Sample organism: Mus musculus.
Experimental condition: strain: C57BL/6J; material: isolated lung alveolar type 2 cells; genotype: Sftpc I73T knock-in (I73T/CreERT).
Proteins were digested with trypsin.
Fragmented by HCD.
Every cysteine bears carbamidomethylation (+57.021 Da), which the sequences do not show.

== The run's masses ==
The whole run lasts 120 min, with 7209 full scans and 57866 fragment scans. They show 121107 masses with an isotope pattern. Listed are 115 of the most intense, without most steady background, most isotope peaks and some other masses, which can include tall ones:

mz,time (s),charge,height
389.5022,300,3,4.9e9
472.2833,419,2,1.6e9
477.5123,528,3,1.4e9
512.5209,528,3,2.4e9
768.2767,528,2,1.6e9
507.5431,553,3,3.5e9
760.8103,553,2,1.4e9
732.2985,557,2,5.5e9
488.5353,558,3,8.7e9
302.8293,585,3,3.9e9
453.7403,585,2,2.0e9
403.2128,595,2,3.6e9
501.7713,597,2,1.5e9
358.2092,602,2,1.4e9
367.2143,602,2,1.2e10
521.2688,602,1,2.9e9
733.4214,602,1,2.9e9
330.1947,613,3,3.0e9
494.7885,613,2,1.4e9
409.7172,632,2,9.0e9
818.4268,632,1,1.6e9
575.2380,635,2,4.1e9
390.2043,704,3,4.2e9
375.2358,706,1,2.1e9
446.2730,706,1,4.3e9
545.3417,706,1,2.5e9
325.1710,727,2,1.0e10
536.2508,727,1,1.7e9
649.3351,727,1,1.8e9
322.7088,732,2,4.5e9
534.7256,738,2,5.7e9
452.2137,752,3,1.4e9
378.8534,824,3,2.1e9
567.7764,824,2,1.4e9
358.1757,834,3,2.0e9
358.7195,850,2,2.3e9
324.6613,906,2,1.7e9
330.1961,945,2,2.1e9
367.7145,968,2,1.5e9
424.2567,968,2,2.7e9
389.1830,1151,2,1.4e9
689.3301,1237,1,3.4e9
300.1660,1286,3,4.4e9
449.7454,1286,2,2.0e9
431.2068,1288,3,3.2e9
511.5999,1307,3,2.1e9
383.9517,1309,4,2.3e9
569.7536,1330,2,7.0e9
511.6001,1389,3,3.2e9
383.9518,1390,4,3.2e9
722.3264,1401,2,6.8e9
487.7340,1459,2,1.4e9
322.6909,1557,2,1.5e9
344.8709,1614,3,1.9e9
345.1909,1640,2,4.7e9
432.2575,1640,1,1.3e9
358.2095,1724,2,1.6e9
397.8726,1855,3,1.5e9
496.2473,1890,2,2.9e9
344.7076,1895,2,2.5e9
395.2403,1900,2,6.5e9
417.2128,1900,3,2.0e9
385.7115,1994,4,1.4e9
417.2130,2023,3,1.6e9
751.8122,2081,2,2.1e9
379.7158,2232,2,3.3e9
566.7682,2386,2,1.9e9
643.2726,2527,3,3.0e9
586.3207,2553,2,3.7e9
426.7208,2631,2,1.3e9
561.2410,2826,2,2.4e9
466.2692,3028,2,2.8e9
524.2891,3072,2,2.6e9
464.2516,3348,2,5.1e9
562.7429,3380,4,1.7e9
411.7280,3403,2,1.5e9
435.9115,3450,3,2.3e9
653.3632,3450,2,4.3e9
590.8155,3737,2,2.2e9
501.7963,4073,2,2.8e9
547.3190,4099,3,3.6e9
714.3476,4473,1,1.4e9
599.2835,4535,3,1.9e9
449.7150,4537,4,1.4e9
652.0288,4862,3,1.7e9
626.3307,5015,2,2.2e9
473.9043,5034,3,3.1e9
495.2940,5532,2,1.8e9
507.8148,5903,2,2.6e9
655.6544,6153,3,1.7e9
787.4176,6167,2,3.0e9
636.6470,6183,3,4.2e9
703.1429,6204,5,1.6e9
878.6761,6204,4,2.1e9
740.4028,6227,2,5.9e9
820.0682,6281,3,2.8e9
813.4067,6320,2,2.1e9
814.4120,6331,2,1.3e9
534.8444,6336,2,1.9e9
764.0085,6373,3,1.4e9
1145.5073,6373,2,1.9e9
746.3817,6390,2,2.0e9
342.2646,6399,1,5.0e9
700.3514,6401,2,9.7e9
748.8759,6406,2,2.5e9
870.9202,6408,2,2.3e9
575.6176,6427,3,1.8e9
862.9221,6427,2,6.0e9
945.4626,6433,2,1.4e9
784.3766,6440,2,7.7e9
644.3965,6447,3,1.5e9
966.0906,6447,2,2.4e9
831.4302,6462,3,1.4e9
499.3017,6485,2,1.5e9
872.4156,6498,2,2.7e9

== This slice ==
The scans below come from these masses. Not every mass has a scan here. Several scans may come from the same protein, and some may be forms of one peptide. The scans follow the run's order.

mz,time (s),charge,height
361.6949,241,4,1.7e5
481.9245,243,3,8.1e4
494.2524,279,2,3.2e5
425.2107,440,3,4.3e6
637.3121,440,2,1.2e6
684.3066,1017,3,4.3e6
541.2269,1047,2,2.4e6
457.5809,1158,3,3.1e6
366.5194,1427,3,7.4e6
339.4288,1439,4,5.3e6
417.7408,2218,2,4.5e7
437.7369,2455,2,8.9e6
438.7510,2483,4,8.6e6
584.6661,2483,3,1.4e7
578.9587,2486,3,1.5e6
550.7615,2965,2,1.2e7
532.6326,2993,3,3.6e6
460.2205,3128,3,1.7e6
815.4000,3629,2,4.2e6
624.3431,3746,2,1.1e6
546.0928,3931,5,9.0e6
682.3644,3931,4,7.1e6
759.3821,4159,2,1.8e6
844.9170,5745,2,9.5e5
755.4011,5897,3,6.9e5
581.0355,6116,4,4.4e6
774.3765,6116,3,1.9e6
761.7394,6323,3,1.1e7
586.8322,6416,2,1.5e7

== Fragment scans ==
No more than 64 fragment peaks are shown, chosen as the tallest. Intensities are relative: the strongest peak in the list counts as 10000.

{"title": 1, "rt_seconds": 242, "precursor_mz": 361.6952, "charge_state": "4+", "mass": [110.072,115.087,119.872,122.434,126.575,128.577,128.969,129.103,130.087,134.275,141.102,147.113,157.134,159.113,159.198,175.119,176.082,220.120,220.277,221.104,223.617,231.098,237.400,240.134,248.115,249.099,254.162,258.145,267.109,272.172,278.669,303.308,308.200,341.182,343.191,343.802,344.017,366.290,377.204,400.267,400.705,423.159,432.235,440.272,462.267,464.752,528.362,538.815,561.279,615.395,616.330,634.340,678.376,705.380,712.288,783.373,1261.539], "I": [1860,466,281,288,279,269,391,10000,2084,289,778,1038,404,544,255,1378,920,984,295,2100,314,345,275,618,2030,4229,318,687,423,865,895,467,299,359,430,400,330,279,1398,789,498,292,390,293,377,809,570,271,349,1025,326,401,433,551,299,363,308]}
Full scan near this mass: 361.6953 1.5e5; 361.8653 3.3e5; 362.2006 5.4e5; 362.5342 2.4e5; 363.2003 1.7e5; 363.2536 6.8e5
Labelled peaks:
mz,ion
110.072,immonium H
175.119,y_1
249.099,b_2-18
254.162,y_2-18
267.109,b_2
272.172,y_2
308.200,y_5^2+
400.267,y_3
528.362,y_4
615.395,y_5
712.288,b_7-18
Hits:
- EHTTSSSVSKKPR - 99%

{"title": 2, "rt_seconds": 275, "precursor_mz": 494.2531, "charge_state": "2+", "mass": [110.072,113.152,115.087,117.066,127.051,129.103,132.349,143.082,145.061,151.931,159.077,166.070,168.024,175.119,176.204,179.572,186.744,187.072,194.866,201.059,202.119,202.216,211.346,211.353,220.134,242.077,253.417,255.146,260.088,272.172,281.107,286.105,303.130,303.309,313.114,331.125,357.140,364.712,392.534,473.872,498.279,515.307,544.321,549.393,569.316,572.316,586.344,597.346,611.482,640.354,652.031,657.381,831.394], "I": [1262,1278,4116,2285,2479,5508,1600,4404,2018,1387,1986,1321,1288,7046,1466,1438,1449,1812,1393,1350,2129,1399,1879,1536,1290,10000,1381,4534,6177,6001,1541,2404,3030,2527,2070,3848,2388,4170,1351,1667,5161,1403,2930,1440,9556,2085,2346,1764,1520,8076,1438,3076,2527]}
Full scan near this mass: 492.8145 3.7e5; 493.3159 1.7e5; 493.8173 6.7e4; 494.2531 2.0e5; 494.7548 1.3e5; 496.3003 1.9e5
Labelled peaks: none
Hits: unassigned

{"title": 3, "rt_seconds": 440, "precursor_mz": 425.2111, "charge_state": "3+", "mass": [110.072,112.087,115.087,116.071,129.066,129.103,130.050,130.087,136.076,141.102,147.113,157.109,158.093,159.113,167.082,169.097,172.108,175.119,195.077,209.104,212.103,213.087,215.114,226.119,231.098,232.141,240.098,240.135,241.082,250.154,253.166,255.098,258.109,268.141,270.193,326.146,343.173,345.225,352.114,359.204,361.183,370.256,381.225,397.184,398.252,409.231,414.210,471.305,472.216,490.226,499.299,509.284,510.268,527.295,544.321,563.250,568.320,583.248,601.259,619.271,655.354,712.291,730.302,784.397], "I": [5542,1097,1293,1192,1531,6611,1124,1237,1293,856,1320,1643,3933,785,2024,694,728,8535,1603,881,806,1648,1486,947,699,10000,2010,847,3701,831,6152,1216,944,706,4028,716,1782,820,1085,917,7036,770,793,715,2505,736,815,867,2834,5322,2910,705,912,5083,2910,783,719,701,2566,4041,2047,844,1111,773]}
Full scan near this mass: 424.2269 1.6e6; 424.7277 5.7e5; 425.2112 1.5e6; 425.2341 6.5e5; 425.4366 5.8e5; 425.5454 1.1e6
Labelled peaks:
mz,ion
112.087,immonium R-17
157.109,y_1-18
158.093,y_1-17
175.119,y_1
215.114,y_2-17
232.141,y_2
240.098,int QE-18
253.166,b_2-17
258.109,int QE
270.193,b_2
343.173,y_3-18
361.183,y_3
370.256,a_3
381.225,b_3-17
398.252,b_3
414.210,int RQE
472.216,y_4-18
490.226,y_4
499.299,a_4
509.284,b_4-18
510.268,b_4-17
527.295,b_4
601.259,y_5-18
619.271,y_5
655.354,b_5
730.302,y_6-17
784.397,b_6
Hits:
- LRQEQEEEGR - 99%

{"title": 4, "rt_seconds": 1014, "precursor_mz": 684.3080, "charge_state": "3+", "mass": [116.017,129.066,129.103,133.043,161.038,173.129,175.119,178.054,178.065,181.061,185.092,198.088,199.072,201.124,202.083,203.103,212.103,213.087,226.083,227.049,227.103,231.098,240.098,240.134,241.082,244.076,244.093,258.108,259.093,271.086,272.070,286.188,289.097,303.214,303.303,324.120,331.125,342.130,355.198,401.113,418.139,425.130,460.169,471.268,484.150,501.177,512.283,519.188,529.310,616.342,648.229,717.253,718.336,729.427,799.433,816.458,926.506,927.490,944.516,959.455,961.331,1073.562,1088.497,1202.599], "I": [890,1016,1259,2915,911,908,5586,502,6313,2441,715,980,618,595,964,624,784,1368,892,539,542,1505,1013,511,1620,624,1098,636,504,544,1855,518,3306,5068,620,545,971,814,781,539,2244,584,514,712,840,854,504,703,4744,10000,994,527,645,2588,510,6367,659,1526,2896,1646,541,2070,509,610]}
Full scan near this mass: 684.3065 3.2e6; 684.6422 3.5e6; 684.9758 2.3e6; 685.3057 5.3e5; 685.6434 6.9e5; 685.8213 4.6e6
Labelled peaks:
mz,ion
133.043,a_1
173.129,int SI-28
175.119,y_1
185.092,int SP
201.124,int SI
202.083,int SN
203.103,int ET-28
213.087,int ET-18
226.083,int NE-18
227.103,int PE
231.098,int ET
240.098,int QE-18
241.082,int EE-18
244.093,int NE
258.108,int QE
259.093,int EE
271.086,b_2-18
272.070,b_2-17
286.188,y_2-17
289.097,b_2
303.214,y_2
331.125,int ESN
355.198,int PEK
401.113,b_3-17
418.139,b_3
460.169,int ESNE
501.177,b_4-18
512.283,y_4-17
519.188,b_4
529.310,y_4
616.342,y_5
648.229,b_5
717.253,b_6-18
729.427,y_6
799.433,y_7-17
816.458,y_7
926.506,y_8-18
927.490,y_8-17
944.516,y_8
1073.562,y_9
1202.599,y_10
Hits:
- CQETESNEEQSISPEKR - 99%

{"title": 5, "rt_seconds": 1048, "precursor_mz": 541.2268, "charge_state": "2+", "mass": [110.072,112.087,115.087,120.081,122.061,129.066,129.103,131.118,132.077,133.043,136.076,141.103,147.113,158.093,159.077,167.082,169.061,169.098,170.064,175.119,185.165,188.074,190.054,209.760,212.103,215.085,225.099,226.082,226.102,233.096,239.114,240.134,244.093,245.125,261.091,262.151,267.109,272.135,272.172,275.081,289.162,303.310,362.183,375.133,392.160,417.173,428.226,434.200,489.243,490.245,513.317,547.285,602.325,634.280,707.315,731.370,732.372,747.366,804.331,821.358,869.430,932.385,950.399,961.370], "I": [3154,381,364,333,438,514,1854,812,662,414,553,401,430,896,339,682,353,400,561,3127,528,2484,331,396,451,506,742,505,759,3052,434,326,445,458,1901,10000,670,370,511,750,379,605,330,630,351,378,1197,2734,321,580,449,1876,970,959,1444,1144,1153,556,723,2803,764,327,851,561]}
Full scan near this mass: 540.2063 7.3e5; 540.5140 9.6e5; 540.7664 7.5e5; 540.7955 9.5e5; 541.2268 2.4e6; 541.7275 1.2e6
Labelled peaks:
mz,ion
112.087,immonium R-17
133.043,immonium C(cam)
158.093,y_1-17
175.119,y_1
226.082,int EN-18
233.096,a_2
244.093,int EN
245.125,y_2-17
261.091,b_2
262.151,y_2
275.081,int NC
375.133,b_3
417.173,y_4-17
434.200,y_4
547.285,y_5
707.315,y_6
804.331,y_7-17
821.358,y_7
932.385,y_8-18
950.399,y_8
Hits:
- MENCLGDSR - 99%

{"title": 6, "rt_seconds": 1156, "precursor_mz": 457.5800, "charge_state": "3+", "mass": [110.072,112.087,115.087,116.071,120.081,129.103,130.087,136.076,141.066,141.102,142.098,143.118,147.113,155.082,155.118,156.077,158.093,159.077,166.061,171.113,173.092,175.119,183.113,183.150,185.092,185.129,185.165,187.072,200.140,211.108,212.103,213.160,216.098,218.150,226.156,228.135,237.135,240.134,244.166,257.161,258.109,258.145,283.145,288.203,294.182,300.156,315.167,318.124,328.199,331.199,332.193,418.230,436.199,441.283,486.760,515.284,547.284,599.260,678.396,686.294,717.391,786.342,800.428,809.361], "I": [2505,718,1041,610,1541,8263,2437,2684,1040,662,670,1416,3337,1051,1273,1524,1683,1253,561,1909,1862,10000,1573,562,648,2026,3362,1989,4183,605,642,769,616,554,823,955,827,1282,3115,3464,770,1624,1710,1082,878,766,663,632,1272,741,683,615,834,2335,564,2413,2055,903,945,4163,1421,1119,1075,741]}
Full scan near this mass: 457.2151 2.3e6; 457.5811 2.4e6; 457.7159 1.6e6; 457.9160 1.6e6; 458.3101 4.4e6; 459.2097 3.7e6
Labelled peaks:
mz,ion
129.103,y_1-18
130.087,y_1-17
143.118,a_2
147.113,y_1
171.113,b_2
226.156,y_2-18
244.166,y_2
258.145,y_5^2+
300.156,b_3
331.199,y_3
418.230,y_4
515.284,y_5
Hits:
- VAEKEEGLPSSPK - 99%

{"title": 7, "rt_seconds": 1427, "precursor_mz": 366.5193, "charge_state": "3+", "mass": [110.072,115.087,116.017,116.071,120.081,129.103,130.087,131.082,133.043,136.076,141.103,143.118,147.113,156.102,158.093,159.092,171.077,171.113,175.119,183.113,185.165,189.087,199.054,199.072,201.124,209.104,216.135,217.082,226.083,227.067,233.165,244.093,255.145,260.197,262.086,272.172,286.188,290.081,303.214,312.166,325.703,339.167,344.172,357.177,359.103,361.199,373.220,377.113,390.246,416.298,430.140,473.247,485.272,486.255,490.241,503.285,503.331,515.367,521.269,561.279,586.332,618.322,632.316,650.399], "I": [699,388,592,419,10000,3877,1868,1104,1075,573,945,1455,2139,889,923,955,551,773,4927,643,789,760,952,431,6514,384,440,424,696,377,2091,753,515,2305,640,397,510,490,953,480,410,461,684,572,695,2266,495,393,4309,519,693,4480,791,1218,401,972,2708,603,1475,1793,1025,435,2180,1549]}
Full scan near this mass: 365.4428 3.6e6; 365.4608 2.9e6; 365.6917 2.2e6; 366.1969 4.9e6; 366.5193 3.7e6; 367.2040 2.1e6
Labelled peaks:
mz,ion
120.081,immonium F
133.043,a_1
158.093,y_1-17
175.119,y_1
262.086,a_2
286.188,y_2-17
290.081,b_2
303.214,y_2
325.703,y_5^2+
359.103,b_3-18
373.220,y_3-17
377.113,b_3
390.246,y_3
430.140,b_4-18
503.331,y_4
650.399,y_5
Hits:
- CESAFLSKR - 99%

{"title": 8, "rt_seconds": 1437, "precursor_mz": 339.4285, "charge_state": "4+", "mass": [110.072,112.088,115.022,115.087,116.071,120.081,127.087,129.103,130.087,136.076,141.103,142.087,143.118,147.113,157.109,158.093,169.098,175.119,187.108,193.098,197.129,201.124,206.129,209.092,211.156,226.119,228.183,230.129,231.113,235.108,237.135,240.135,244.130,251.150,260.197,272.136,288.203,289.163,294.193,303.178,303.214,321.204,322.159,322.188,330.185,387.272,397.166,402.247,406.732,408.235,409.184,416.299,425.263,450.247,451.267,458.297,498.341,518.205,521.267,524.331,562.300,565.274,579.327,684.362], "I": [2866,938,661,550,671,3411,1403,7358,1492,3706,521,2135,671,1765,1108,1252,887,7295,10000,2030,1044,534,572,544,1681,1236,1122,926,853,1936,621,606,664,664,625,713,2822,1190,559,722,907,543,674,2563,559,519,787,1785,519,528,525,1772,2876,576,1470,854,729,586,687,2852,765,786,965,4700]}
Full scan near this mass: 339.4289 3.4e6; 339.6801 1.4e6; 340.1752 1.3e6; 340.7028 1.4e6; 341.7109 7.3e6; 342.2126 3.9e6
Labelled peaks:
mz,ion
110.072,immonium H
112.088,immonium R-17
157.109,y_1-18
158.093,y_1-17
175.119,y_1
187.108,a_2
288.203,y_2
397.166,int CVH
406.732,y_6^2+
408.235,y_3-17
425.263,y_3
521.267,y_9^2+
524.331,y_4
684.362,y_5
Hits:
- VDVGGDKCVHLR - 99%

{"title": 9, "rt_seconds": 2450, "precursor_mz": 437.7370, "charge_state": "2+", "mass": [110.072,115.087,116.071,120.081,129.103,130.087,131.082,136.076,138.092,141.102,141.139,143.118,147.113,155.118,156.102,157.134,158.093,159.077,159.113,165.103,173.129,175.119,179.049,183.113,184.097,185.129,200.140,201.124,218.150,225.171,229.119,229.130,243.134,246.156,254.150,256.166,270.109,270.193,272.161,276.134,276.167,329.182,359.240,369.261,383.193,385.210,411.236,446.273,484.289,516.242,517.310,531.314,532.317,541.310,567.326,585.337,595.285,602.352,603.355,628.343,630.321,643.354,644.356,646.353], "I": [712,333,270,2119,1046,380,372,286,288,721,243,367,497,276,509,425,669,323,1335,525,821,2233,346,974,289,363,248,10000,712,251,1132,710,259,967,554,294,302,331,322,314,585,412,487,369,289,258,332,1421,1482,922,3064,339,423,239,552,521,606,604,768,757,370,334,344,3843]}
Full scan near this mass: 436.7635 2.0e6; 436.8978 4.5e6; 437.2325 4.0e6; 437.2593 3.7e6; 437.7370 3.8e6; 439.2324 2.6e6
Labelled peaks:
mz,ion
131.082,int AS-28
157.134,int IA-28
158.093,y_1-17
159.077,int AS
175.119,y_1
185.129,int IA
201.124,a_2
229.119,b_2
229.130,y_2-17
243.134,int LE
246.156,y_2
254.150,int ASI-18
272.161,int ASI
359.240,y_3
446.273,y_4
517.310,y_5
628.343,y_6-18
646.353,y_6
Hits:
- DLEASIAR - 95%

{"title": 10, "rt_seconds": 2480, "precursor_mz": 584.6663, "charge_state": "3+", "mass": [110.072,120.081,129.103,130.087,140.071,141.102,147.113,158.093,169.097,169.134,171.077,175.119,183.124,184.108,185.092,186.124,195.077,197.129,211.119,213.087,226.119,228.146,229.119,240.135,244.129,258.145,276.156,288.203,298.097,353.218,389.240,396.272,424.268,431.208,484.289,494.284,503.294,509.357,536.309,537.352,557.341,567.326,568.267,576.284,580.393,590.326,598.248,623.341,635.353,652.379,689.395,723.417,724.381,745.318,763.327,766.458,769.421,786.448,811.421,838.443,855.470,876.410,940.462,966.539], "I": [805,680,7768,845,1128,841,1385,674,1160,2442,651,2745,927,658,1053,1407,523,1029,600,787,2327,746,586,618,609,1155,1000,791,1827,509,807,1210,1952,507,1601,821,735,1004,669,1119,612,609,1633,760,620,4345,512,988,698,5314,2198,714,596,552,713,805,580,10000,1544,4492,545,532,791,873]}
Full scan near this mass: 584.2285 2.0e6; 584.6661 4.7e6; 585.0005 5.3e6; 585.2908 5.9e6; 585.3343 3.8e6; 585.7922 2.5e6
Labelled peaks:
mz,ion
141.102,int AP-28
158.093,y_1-17
169.097,int AP
169.134,int PV-28
175.119,y_1
197.129,int PV
211.119,b_2-17
228.146,b_2
229.119,int ID
244.129,int DK
288.203,y_2
396.272,a_4
424.268,b_4
503.294,y_4
509.357,a_5
537.352,b_5
590.326,y_5
635.353,b_6-17
652.379,b_6
689.395,y_6
723.417,b_7
724.381,b_14-17^2+
769.421,y_7-17
786.448,y_7
838.443,b_8
966.539,b_9
Hits:
- RAPVIDADKPVSSQLR - 99%
Likely also present: QTESTSFLEK [z=2] - y_1 147.113, y_2 276.156, y_3 389.240, y_4 536.309, y_5 623.341, y_7 811.421, y_8 940.462

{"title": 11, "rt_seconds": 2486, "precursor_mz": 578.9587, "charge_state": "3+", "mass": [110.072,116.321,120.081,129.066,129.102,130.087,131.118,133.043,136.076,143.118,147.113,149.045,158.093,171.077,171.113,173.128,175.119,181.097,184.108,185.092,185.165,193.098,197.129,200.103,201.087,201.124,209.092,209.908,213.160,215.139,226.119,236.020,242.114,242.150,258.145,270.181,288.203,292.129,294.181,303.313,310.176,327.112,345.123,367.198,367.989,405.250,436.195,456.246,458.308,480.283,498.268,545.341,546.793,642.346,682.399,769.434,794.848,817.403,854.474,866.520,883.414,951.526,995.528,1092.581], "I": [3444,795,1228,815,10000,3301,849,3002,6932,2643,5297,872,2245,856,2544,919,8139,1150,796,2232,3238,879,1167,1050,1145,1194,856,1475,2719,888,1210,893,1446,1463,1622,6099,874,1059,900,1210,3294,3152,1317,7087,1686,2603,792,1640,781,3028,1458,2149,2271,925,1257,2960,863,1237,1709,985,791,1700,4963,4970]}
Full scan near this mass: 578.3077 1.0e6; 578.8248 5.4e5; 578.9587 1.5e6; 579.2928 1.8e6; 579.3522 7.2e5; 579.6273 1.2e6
Labelled peaks:
mz,ion
110.072,immonium H
133.043,immonium C(cam)
143.118,a_2
158.093,y_1-17
171.113,b_2
175.119,y_1
258.145,int SLG
288.203,y_2
327.112,int PSC-18
345.123,int PSC
458.308,y_4
498.268,y_9^2+
545.341,y_5
546.793,y_10^2+
682.399,y_6
769.434,y_7
995.528,y_9
1092.581,y_10
Hits:
- VAQPSCPPESHSLGLR - 99%

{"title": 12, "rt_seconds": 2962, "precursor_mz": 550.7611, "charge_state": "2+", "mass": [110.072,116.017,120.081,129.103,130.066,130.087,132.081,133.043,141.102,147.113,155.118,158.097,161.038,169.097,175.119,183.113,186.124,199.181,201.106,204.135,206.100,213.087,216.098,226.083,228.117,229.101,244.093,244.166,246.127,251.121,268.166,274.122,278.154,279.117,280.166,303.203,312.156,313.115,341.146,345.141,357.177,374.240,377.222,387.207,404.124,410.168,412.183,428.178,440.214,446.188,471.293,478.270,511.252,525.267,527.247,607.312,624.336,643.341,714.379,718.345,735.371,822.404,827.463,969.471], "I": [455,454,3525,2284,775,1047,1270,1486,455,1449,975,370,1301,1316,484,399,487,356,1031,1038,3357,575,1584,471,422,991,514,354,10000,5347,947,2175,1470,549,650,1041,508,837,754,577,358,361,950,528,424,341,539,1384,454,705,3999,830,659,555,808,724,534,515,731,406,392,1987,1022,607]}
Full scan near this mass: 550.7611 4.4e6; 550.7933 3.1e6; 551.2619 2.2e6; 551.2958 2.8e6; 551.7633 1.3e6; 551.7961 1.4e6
Labelled peaks:
mz,ion
120.081,immonium F
129.103,y_1-18
130.087,y_1-17
147.113,y_1
251.121,a_2
278.154,y_2
279.117,b_2
345.141,int SQE
377.222,y_3
446.188,int SQET
478.270,y_4
607.312,y_5
718.345,y_6-17
735.371,y_6
822.404,y_7
969.471,y_8
Hits:
- MFSQETVMK - 99%
Likely also present: CILAGDPAVGK [z=2] - y_2 204.135, b_2 274.122, y_3 303.203, y_4 374.240, b_3 387.207, y_5 471.293, y_7 643.341, y_8 714.379, y_9 827.463

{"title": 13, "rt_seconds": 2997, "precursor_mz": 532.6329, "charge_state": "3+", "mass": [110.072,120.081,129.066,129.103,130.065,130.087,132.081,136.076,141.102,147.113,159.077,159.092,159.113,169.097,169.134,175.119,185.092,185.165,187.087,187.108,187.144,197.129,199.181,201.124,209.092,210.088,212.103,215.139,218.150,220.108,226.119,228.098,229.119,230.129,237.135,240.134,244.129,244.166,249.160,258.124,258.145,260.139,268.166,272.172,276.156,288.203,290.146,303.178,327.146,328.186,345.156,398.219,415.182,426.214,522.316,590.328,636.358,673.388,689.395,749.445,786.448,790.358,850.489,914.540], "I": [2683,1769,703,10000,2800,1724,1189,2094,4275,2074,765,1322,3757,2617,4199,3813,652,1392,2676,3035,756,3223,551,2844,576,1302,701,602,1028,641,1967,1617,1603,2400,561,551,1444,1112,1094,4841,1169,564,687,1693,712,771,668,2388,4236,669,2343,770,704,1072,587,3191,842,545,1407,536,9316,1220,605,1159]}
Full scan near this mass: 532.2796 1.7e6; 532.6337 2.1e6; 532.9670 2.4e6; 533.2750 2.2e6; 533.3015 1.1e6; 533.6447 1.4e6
Relative to scan 10, this peptide measures about 156.10 Da lighter. Shared peaks include scan 10's y_1, y_2, y_5, y_6 and y_7. Moved by the same mass: scan 10's b_4 to 268.166 (b_3 here).
Labelled peaks:
mz,ion
141.102,a_2
169.097,b_2
175.119,y_1
268.166,b_3
288.203,y_2
328.186,int VID
415.182,int IDAD
590.328,y_5
689.395,y_6
786.448,y_7
914.540,y_8
Hits:
- APVIDADKPVSSQLR - 99%

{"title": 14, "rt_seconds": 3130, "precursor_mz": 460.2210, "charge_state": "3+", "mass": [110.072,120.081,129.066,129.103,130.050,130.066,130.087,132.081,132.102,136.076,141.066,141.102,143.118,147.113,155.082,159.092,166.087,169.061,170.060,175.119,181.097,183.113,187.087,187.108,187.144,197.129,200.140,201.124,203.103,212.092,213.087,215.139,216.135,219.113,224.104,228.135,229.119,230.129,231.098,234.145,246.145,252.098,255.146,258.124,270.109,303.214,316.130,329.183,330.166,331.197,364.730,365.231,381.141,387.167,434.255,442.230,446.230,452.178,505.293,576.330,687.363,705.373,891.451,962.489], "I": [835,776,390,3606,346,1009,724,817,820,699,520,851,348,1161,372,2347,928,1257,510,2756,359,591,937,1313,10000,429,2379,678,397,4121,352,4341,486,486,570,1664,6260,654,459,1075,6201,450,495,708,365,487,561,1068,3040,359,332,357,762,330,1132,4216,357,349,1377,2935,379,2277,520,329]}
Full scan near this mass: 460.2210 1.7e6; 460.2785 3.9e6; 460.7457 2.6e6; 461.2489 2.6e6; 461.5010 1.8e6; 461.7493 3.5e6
Labelled peaks:
mz,ion
159.092,immonium W
169.061,b_2-18
175.119,y_1
270.109,b_3-18
303.214,y_2
434.255,y_3
446.230,y_7^2+
505.293,y_4
576.330,y_5
687.363,y_6-18
705.373,y_6
891.451,y_7
962.489,y_8
Hits:
- EGTEAWEAAMKR - 99%

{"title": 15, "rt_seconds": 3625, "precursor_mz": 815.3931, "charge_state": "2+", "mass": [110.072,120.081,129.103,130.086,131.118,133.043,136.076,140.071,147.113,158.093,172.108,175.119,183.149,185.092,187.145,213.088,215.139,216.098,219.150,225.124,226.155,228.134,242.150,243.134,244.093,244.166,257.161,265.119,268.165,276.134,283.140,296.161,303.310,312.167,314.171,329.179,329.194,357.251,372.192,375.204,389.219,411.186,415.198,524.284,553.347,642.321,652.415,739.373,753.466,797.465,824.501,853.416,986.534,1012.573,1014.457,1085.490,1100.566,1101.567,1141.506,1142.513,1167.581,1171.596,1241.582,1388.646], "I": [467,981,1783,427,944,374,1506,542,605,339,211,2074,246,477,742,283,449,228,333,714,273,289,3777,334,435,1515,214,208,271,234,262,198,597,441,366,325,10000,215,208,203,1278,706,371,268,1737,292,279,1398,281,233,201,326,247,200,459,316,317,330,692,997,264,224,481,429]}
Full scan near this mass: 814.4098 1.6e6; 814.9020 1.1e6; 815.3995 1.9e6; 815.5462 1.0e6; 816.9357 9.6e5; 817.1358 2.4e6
Labelled peaks: none
Hits: none found

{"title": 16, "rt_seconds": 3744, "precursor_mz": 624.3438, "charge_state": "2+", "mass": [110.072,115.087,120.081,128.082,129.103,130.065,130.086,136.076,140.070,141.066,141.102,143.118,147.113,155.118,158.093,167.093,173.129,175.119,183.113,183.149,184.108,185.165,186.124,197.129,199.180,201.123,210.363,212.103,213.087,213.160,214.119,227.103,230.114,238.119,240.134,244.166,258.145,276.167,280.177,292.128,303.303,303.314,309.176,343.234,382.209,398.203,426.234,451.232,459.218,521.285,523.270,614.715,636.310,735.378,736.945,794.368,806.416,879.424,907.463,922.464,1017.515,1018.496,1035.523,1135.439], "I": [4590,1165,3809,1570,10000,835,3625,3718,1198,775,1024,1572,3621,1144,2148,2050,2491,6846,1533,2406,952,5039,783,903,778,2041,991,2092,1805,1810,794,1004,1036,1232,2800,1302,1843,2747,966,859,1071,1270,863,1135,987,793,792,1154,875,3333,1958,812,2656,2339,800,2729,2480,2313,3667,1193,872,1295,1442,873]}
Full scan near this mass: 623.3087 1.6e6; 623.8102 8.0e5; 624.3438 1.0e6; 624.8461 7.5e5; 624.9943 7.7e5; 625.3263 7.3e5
Labelled peaks:
mz,ion
120.081,immonium F
158.093,y_1-17
175.119,y_1
185.165,a_2
213.160,b_2
521.285,y_4
636.310,y_5
735.378,y_6
806.416,y_7
907.463,y_8
1017.515,y_9-18
1018.496,y_9-17
1035.523,y_9
Hits:
- VIQTAVDQFAR - 99%

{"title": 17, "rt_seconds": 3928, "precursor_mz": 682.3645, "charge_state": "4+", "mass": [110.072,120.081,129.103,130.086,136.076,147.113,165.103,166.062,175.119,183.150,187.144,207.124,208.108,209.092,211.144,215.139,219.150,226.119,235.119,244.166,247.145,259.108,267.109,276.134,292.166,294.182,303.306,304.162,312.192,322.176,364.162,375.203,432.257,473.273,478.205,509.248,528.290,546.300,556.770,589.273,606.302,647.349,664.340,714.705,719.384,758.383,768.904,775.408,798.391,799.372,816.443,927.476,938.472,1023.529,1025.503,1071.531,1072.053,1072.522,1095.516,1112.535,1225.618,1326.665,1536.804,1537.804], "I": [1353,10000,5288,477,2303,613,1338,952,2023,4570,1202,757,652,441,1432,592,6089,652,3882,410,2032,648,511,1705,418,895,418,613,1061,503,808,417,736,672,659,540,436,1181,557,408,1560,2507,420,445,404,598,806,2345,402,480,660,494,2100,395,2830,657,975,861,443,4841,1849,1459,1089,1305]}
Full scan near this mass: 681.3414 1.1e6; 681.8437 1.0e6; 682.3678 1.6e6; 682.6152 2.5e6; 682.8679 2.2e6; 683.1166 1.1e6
Labelled peaks:
mz,ion
110.072,immonium H
120.081,immonium F
136.076,immonium Y
175.119,y_1
183.150,int PL-28
187.144,int LT-28
207.124,int PH-28
211.144,int PL
215.139,int LT
219.150,a_2
226.119,int QP
235.119,int PH
247.145,b_2
267.109,int HE
276.134,int FQ
294.182,int PLT-18
304.162,y_2
312.192,int PLT
364.162,int PHE
375.203,b_3
432.257,y_3
478.205,int PHEN
509.248,int HENK
528.290,y_4-18
546.300,y_4
556.770,y_9^2+
606.302,int PHENK
647.349,y_5
714.705,y_18^3+
758.383,y_6-17
768.904,y_13^2+
775.408,y_6
938.472,y_7
1025.503,y_8
1095.516,y_9-17
1112.535,y_9
1225.618,y_10
1326.665,y_11
1536.804,y_13
1537.804,y_13 iso1
Hits:
- VFQPLPHENKPLTLSSYQTNKER - 99%

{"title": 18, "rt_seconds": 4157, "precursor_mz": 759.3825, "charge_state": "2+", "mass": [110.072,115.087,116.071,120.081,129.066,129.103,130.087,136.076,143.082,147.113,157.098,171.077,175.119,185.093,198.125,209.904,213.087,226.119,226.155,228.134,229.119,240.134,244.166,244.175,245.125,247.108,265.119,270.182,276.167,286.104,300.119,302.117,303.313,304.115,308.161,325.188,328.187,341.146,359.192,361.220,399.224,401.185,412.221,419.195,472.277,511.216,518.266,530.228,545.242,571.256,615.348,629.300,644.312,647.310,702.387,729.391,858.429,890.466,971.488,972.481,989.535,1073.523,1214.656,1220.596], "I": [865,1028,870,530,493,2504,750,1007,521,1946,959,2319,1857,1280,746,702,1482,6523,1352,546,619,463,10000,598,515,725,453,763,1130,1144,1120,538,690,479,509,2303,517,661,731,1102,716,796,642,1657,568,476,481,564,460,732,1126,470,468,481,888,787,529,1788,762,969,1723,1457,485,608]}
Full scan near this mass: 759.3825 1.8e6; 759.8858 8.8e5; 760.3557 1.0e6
Labelled peaks:
mz,ion
129.103,y_1-18
130.087,y_1-17
147.113,y_1
171.077,b_2-18
226.155,y_2-18
244.166,y_2
286.104,b_3-18
304.115,b_3
325.188,int PQV
328.187,int VLD
341.146,int DPQ
359.192,y_3
412.221,int PQVS
419.195,int VSTM
472.277,y_4
511.216,b_5-18
644.312,int PQVSTM
702.387,y_6
890.466,y_8
989.535,y_9
1214.656,y_11
Hits:
- STDPQVSTMVLDPK - 99%
Likely also present: SPDFTNENPLETR [z=2] - y_1 175.119, b_2 185.093, y_2 276.167, b_3 300.119, y_5 615.348, y_6 729.391, y_7 858.429, y_8 972.481, y_9 1073.523, y_10 1220.596

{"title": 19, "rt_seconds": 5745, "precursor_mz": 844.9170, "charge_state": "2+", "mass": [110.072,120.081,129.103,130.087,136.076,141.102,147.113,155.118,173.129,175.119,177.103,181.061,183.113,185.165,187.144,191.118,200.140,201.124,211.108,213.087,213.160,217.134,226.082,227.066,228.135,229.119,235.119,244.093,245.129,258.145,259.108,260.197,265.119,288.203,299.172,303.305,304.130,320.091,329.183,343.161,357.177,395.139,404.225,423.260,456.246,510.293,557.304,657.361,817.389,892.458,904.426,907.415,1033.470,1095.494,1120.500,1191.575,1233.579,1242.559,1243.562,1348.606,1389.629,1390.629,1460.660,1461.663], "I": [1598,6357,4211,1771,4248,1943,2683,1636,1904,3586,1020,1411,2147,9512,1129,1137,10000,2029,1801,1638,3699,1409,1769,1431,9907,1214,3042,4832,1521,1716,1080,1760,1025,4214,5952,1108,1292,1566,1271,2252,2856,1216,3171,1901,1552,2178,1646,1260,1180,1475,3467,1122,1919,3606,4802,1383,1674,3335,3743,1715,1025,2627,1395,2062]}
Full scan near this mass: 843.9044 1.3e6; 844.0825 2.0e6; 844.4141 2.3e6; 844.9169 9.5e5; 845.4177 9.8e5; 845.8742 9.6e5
Labelled peaks:
mz,ion
120.081,immonium F
129.103,y_1-18
130.087,y_1-17
136.076,immonium Y
147.113,y_1
185.165,a_2
213.160,b_2
260.197,y_2
343.161,int VQD
357.177,int QDL
395.139,int SCF
423.260,y_3
456.246,b_4
510.293,y_4
657.361,y_5
817.389,y_6
904.426,y_7
1033.470,y_8
1120.500,y_9
1233.579,y_10
1348.606,y_11
Hits:
- IVQDLSESCFSYLK - 99%

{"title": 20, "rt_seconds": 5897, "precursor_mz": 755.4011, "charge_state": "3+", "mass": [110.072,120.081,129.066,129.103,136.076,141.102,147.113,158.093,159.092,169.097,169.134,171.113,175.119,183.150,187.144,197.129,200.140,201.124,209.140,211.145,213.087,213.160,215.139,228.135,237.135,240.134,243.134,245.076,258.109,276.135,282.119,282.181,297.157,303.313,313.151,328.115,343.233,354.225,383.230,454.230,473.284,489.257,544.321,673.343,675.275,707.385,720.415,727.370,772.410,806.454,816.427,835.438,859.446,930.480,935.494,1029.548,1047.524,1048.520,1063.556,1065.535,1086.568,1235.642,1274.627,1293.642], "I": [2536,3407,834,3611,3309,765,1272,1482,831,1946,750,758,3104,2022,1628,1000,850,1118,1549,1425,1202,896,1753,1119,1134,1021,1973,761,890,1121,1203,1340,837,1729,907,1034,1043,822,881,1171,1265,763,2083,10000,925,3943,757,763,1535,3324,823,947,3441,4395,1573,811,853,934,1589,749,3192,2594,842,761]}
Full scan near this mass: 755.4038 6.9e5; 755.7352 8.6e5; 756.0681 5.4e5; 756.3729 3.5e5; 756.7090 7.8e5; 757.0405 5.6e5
Labelled peaks:
mz,ion
158.093,y_1-17
159.092,immonium W
175.119,y_1
228.135,int GVA
282.181,int APL
313.151,int PSQ
454.230,int PLQD
489.257,y_3
673.343,y_5
720.415,b_7
772.410,y_6
835.438,b_8
859.446,y_7
930.480,y_8
1029.548,y_9
1047.524,b_10-18
1048.520,b_10-18 iso1
1065.535,b_10
1086.568,y_10
1235.642,b_12
Hits:
- GRPAPLQDETLGVASVPSQWR - 99%

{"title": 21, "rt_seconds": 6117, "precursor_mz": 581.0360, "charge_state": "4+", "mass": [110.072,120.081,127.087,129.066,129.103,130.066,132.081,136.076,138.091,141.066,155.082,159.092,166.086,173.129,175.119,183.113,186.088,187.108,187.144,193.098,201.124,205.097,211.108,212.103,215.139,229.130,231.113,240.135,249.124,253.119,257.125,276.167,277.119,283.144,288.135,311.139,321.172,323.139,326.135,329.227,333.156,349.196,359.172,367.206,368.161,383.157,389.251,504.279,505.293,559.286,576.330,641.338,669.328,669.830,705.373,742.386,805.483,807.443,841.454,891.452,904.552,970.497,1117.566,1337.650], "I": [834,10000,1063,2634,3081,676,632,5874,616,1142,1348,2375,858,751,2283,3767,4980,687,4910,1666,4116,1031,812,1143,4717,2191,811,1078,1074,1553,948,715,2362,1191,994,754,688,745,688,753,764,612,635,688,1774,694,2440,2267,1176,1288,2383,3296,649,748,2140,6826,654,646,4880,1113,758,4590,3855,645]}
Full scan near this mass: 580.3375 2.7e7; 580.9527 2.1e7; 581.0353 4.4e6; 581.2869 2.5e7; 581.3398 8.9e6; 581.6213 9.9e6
Relative to scan 14, the neutral mass is about 942.47 Da heavier. Recurring here: scan 14's y_1, y_4, y_5, y_6 and y_7.
Labelled peaks:
mz,ion
159.092,immonium W
175.119,y_1
201.124,a_2
211.108,b_2-18
326.135,b_3-18
383.157,b_4-18
505.293,y_4
576.330,y_5
705.373,y_6
891.452,y_7
Hits:
- EVDGLDVSKEGTEAWEAAMKR - 90%
Likely also present: GAGAFGYFEVTHDITR [z=3] - b_2 129.066, b_3 186.088, b_4 257.125, y_2 276.167, y_3 389.251, y_4 504.279, y_5 641.338, y_6 742.386, y_7 841.454, y_8 970.497, y_9 1117.566, y_11 1337.650

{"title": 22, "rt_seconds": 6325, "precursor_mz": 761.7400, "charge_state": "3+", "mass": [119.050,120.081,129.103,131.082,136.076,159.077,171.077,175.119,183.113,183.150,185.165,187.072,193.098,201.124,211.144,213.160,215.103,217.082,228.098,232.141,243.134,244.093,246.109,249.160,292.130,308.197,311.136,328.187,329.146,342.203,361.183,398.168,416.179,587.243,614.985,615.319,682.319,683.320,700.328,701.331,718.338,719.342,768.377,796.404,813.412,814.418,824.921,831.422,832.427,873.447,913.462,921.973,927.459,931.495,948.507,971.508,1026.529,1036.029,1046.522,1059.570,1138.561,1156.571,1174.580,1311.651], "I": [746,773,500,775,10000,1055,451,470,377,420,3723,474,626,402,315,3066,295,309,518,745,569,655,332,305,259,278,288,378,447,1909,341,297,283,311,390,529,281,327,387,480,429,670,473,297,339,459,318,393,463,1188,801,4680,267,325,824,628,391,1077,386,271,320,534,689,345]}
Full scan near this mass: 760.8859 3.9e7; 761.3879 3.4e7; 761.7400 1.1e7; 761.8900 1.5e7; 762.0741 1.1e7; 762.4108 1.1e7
Against scan 3, this peptide measures about 1009.59 Da heavier. The peaks in common include scan 3's y_1, y_2 and y_3.
Labelled peaks:
mz,ion
136.076,immonium Y
159.077,int EG-28
175.119,y_1
183.150,int PI-28
185.165,a_2
187.072,int EG
211.144,int PI
213.160,b_2
232.141,y_2
243.134,int LE
308.197,int PPI
342.203,b_3
361.183,y_3
768.377,y_12^2+
824.921,y_13^2+
873.447,y_14^2+
913.462,y_15-17^2+
921.973,y_15^2+
971.508,y_16^2+
1026.529,b_17^2+
1036.029,y_17^2+
Hits:
- VLEVPPIVYLRQEQEEEGR - 99%

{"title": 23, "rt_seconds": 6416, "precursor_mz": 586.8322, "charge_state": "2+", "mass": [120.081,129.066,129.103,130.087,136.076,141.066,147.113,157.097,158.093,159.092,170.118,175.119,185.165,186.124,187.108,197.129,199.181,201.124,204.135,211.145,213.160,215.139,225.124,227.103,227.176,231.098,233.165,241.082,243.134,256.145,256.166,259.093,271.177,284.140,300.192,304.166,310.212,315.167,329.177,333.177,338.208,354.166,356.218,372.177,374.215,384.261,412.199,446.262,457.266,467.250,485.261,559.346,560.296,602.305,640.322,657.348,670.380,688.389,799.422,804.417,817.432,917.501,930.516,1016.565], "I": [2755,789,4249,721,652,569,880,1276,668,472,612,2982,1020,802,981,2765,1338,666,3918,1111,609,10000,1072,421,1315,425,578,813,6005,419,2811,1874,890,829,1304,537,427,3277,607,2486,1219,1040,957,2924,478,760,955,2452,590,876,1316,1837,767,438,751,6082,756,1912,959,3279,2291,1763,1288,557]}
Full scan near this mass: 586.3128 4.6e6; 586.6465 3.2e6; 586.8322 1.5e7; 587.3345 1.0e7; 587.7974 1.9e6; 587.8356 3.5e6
Labelled peaks:
mz,ion
158.093,y_1-17
175.119,y_1
215.139,a_2
225.124,b_2-18
243.134,b_2
271.177,y_2-17
338.208,b_3-18
354.166,int LQ(deam)E-18
356.218,b_3
372.177,int LQ(deam)E
384.261,y_3-17
457.266,a_4
467.250,b_4-18
485.261,b_4
559.346,y_5
670.380,y_6-18
688.389,y_6
799.422,y_7-18
817.432,y_7
930.516,y_8
Hits:
- ELLQ(deam)ESALIR - 99%

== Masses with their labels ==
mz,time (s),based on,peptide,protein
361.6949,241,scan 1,EHTTSSSVSKKPR,Cwc15
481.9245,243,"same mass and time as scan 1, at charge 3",EHTTSSSVSKKPR,Cwc15
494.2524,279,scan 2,unknown,-
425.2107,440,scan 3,LRQEQEEEGR,Acot7
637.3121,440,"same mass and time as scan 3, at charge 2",LRQEQEEEGR,Acot7
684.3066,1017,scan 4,CQETESNEEQSISPEKR,Akap12
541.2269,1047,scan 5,MENCLGDSR,Lima1
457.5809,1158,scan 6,VAEKEEGLPSSPK,Bcl2l14
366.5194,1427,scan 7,CESAFLSKR,Rpl24
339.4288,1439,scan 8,VDVGGDKCVHLR,Cstb
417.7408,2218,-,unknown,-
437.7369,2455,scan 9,DLEASIAR,Dync1h1
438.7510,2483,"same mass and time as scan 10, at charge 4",RAPVIDADKPVSSQLR,Dync1h1
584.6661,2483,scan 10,RAPVIDADKPVSSQLR,Dync1h1
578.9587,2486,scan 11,VAQPSCPPESHSLGLR,Sarg
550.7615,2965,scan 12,MFSQETVMK,Apmap
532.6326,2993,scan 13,APVIDADKPVSSQLR,Dync1h1
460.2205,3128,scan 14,EGTEAWEAAMKR,Dync1h1
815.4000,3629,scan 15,unknown,-
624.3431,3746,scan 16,VIQTAVDQFAR,Akap12
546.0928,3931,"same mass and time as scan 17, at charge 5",VFQPLPHENKPLTLSSYQTNKER,Cstb
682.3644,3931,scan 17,VFQPLPHENKPLTLSSYQTNKER,Cstb
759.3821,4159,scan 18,STDPQVSTMVLDPK,Slc11a2
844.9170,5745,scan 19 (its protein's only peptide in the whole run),IVQDLSESCFSYLK,Cog2 (rests on one peptide)
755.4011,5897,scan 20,GRPAPLQDETLGVASVPSQWR,Dync2i2
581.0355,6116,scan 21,EVDGLDVSKEGTEAWEAAMKR,Dync1h1
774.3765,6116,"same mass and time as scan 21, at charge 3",EVDGLDVSKEGTEAWEAAMKR,Dync1h1
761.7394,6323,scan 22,VLEVPPIVYLRQEQEEEGR,Acot7
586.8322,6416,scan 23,ELLQ(deam)ESALIR,Trap1

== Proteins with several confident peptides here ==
- Scans 3 and 22: 2 peptides of Cytosolic acyl coenzyme A thioester hydrolase (Acot7, Q91V12). These scans cover residues 174-192 of its 381 residues.
- Scans 4 and 16: 2 peptides of A-kinase anchor protein 12 (Akap12, Q9WTQ5). These scans cover residues 1280-1296 and 1513-1523 of its 1684 residues.
- Scans 8 and 17: 2 peptides of Cystatin-B (Cstb, Q62426). These scans cover residues 57-91 of its 98 residues.
- Scans 9, 10, 13, 14 and 21: 5 peptides of Cytoplasmic dynein 1 heavy chain 1 (Dync1h1, Q9JHU4). These scans cover residues 119-134, 530-550 and 3437-3444 of its 4644 residues.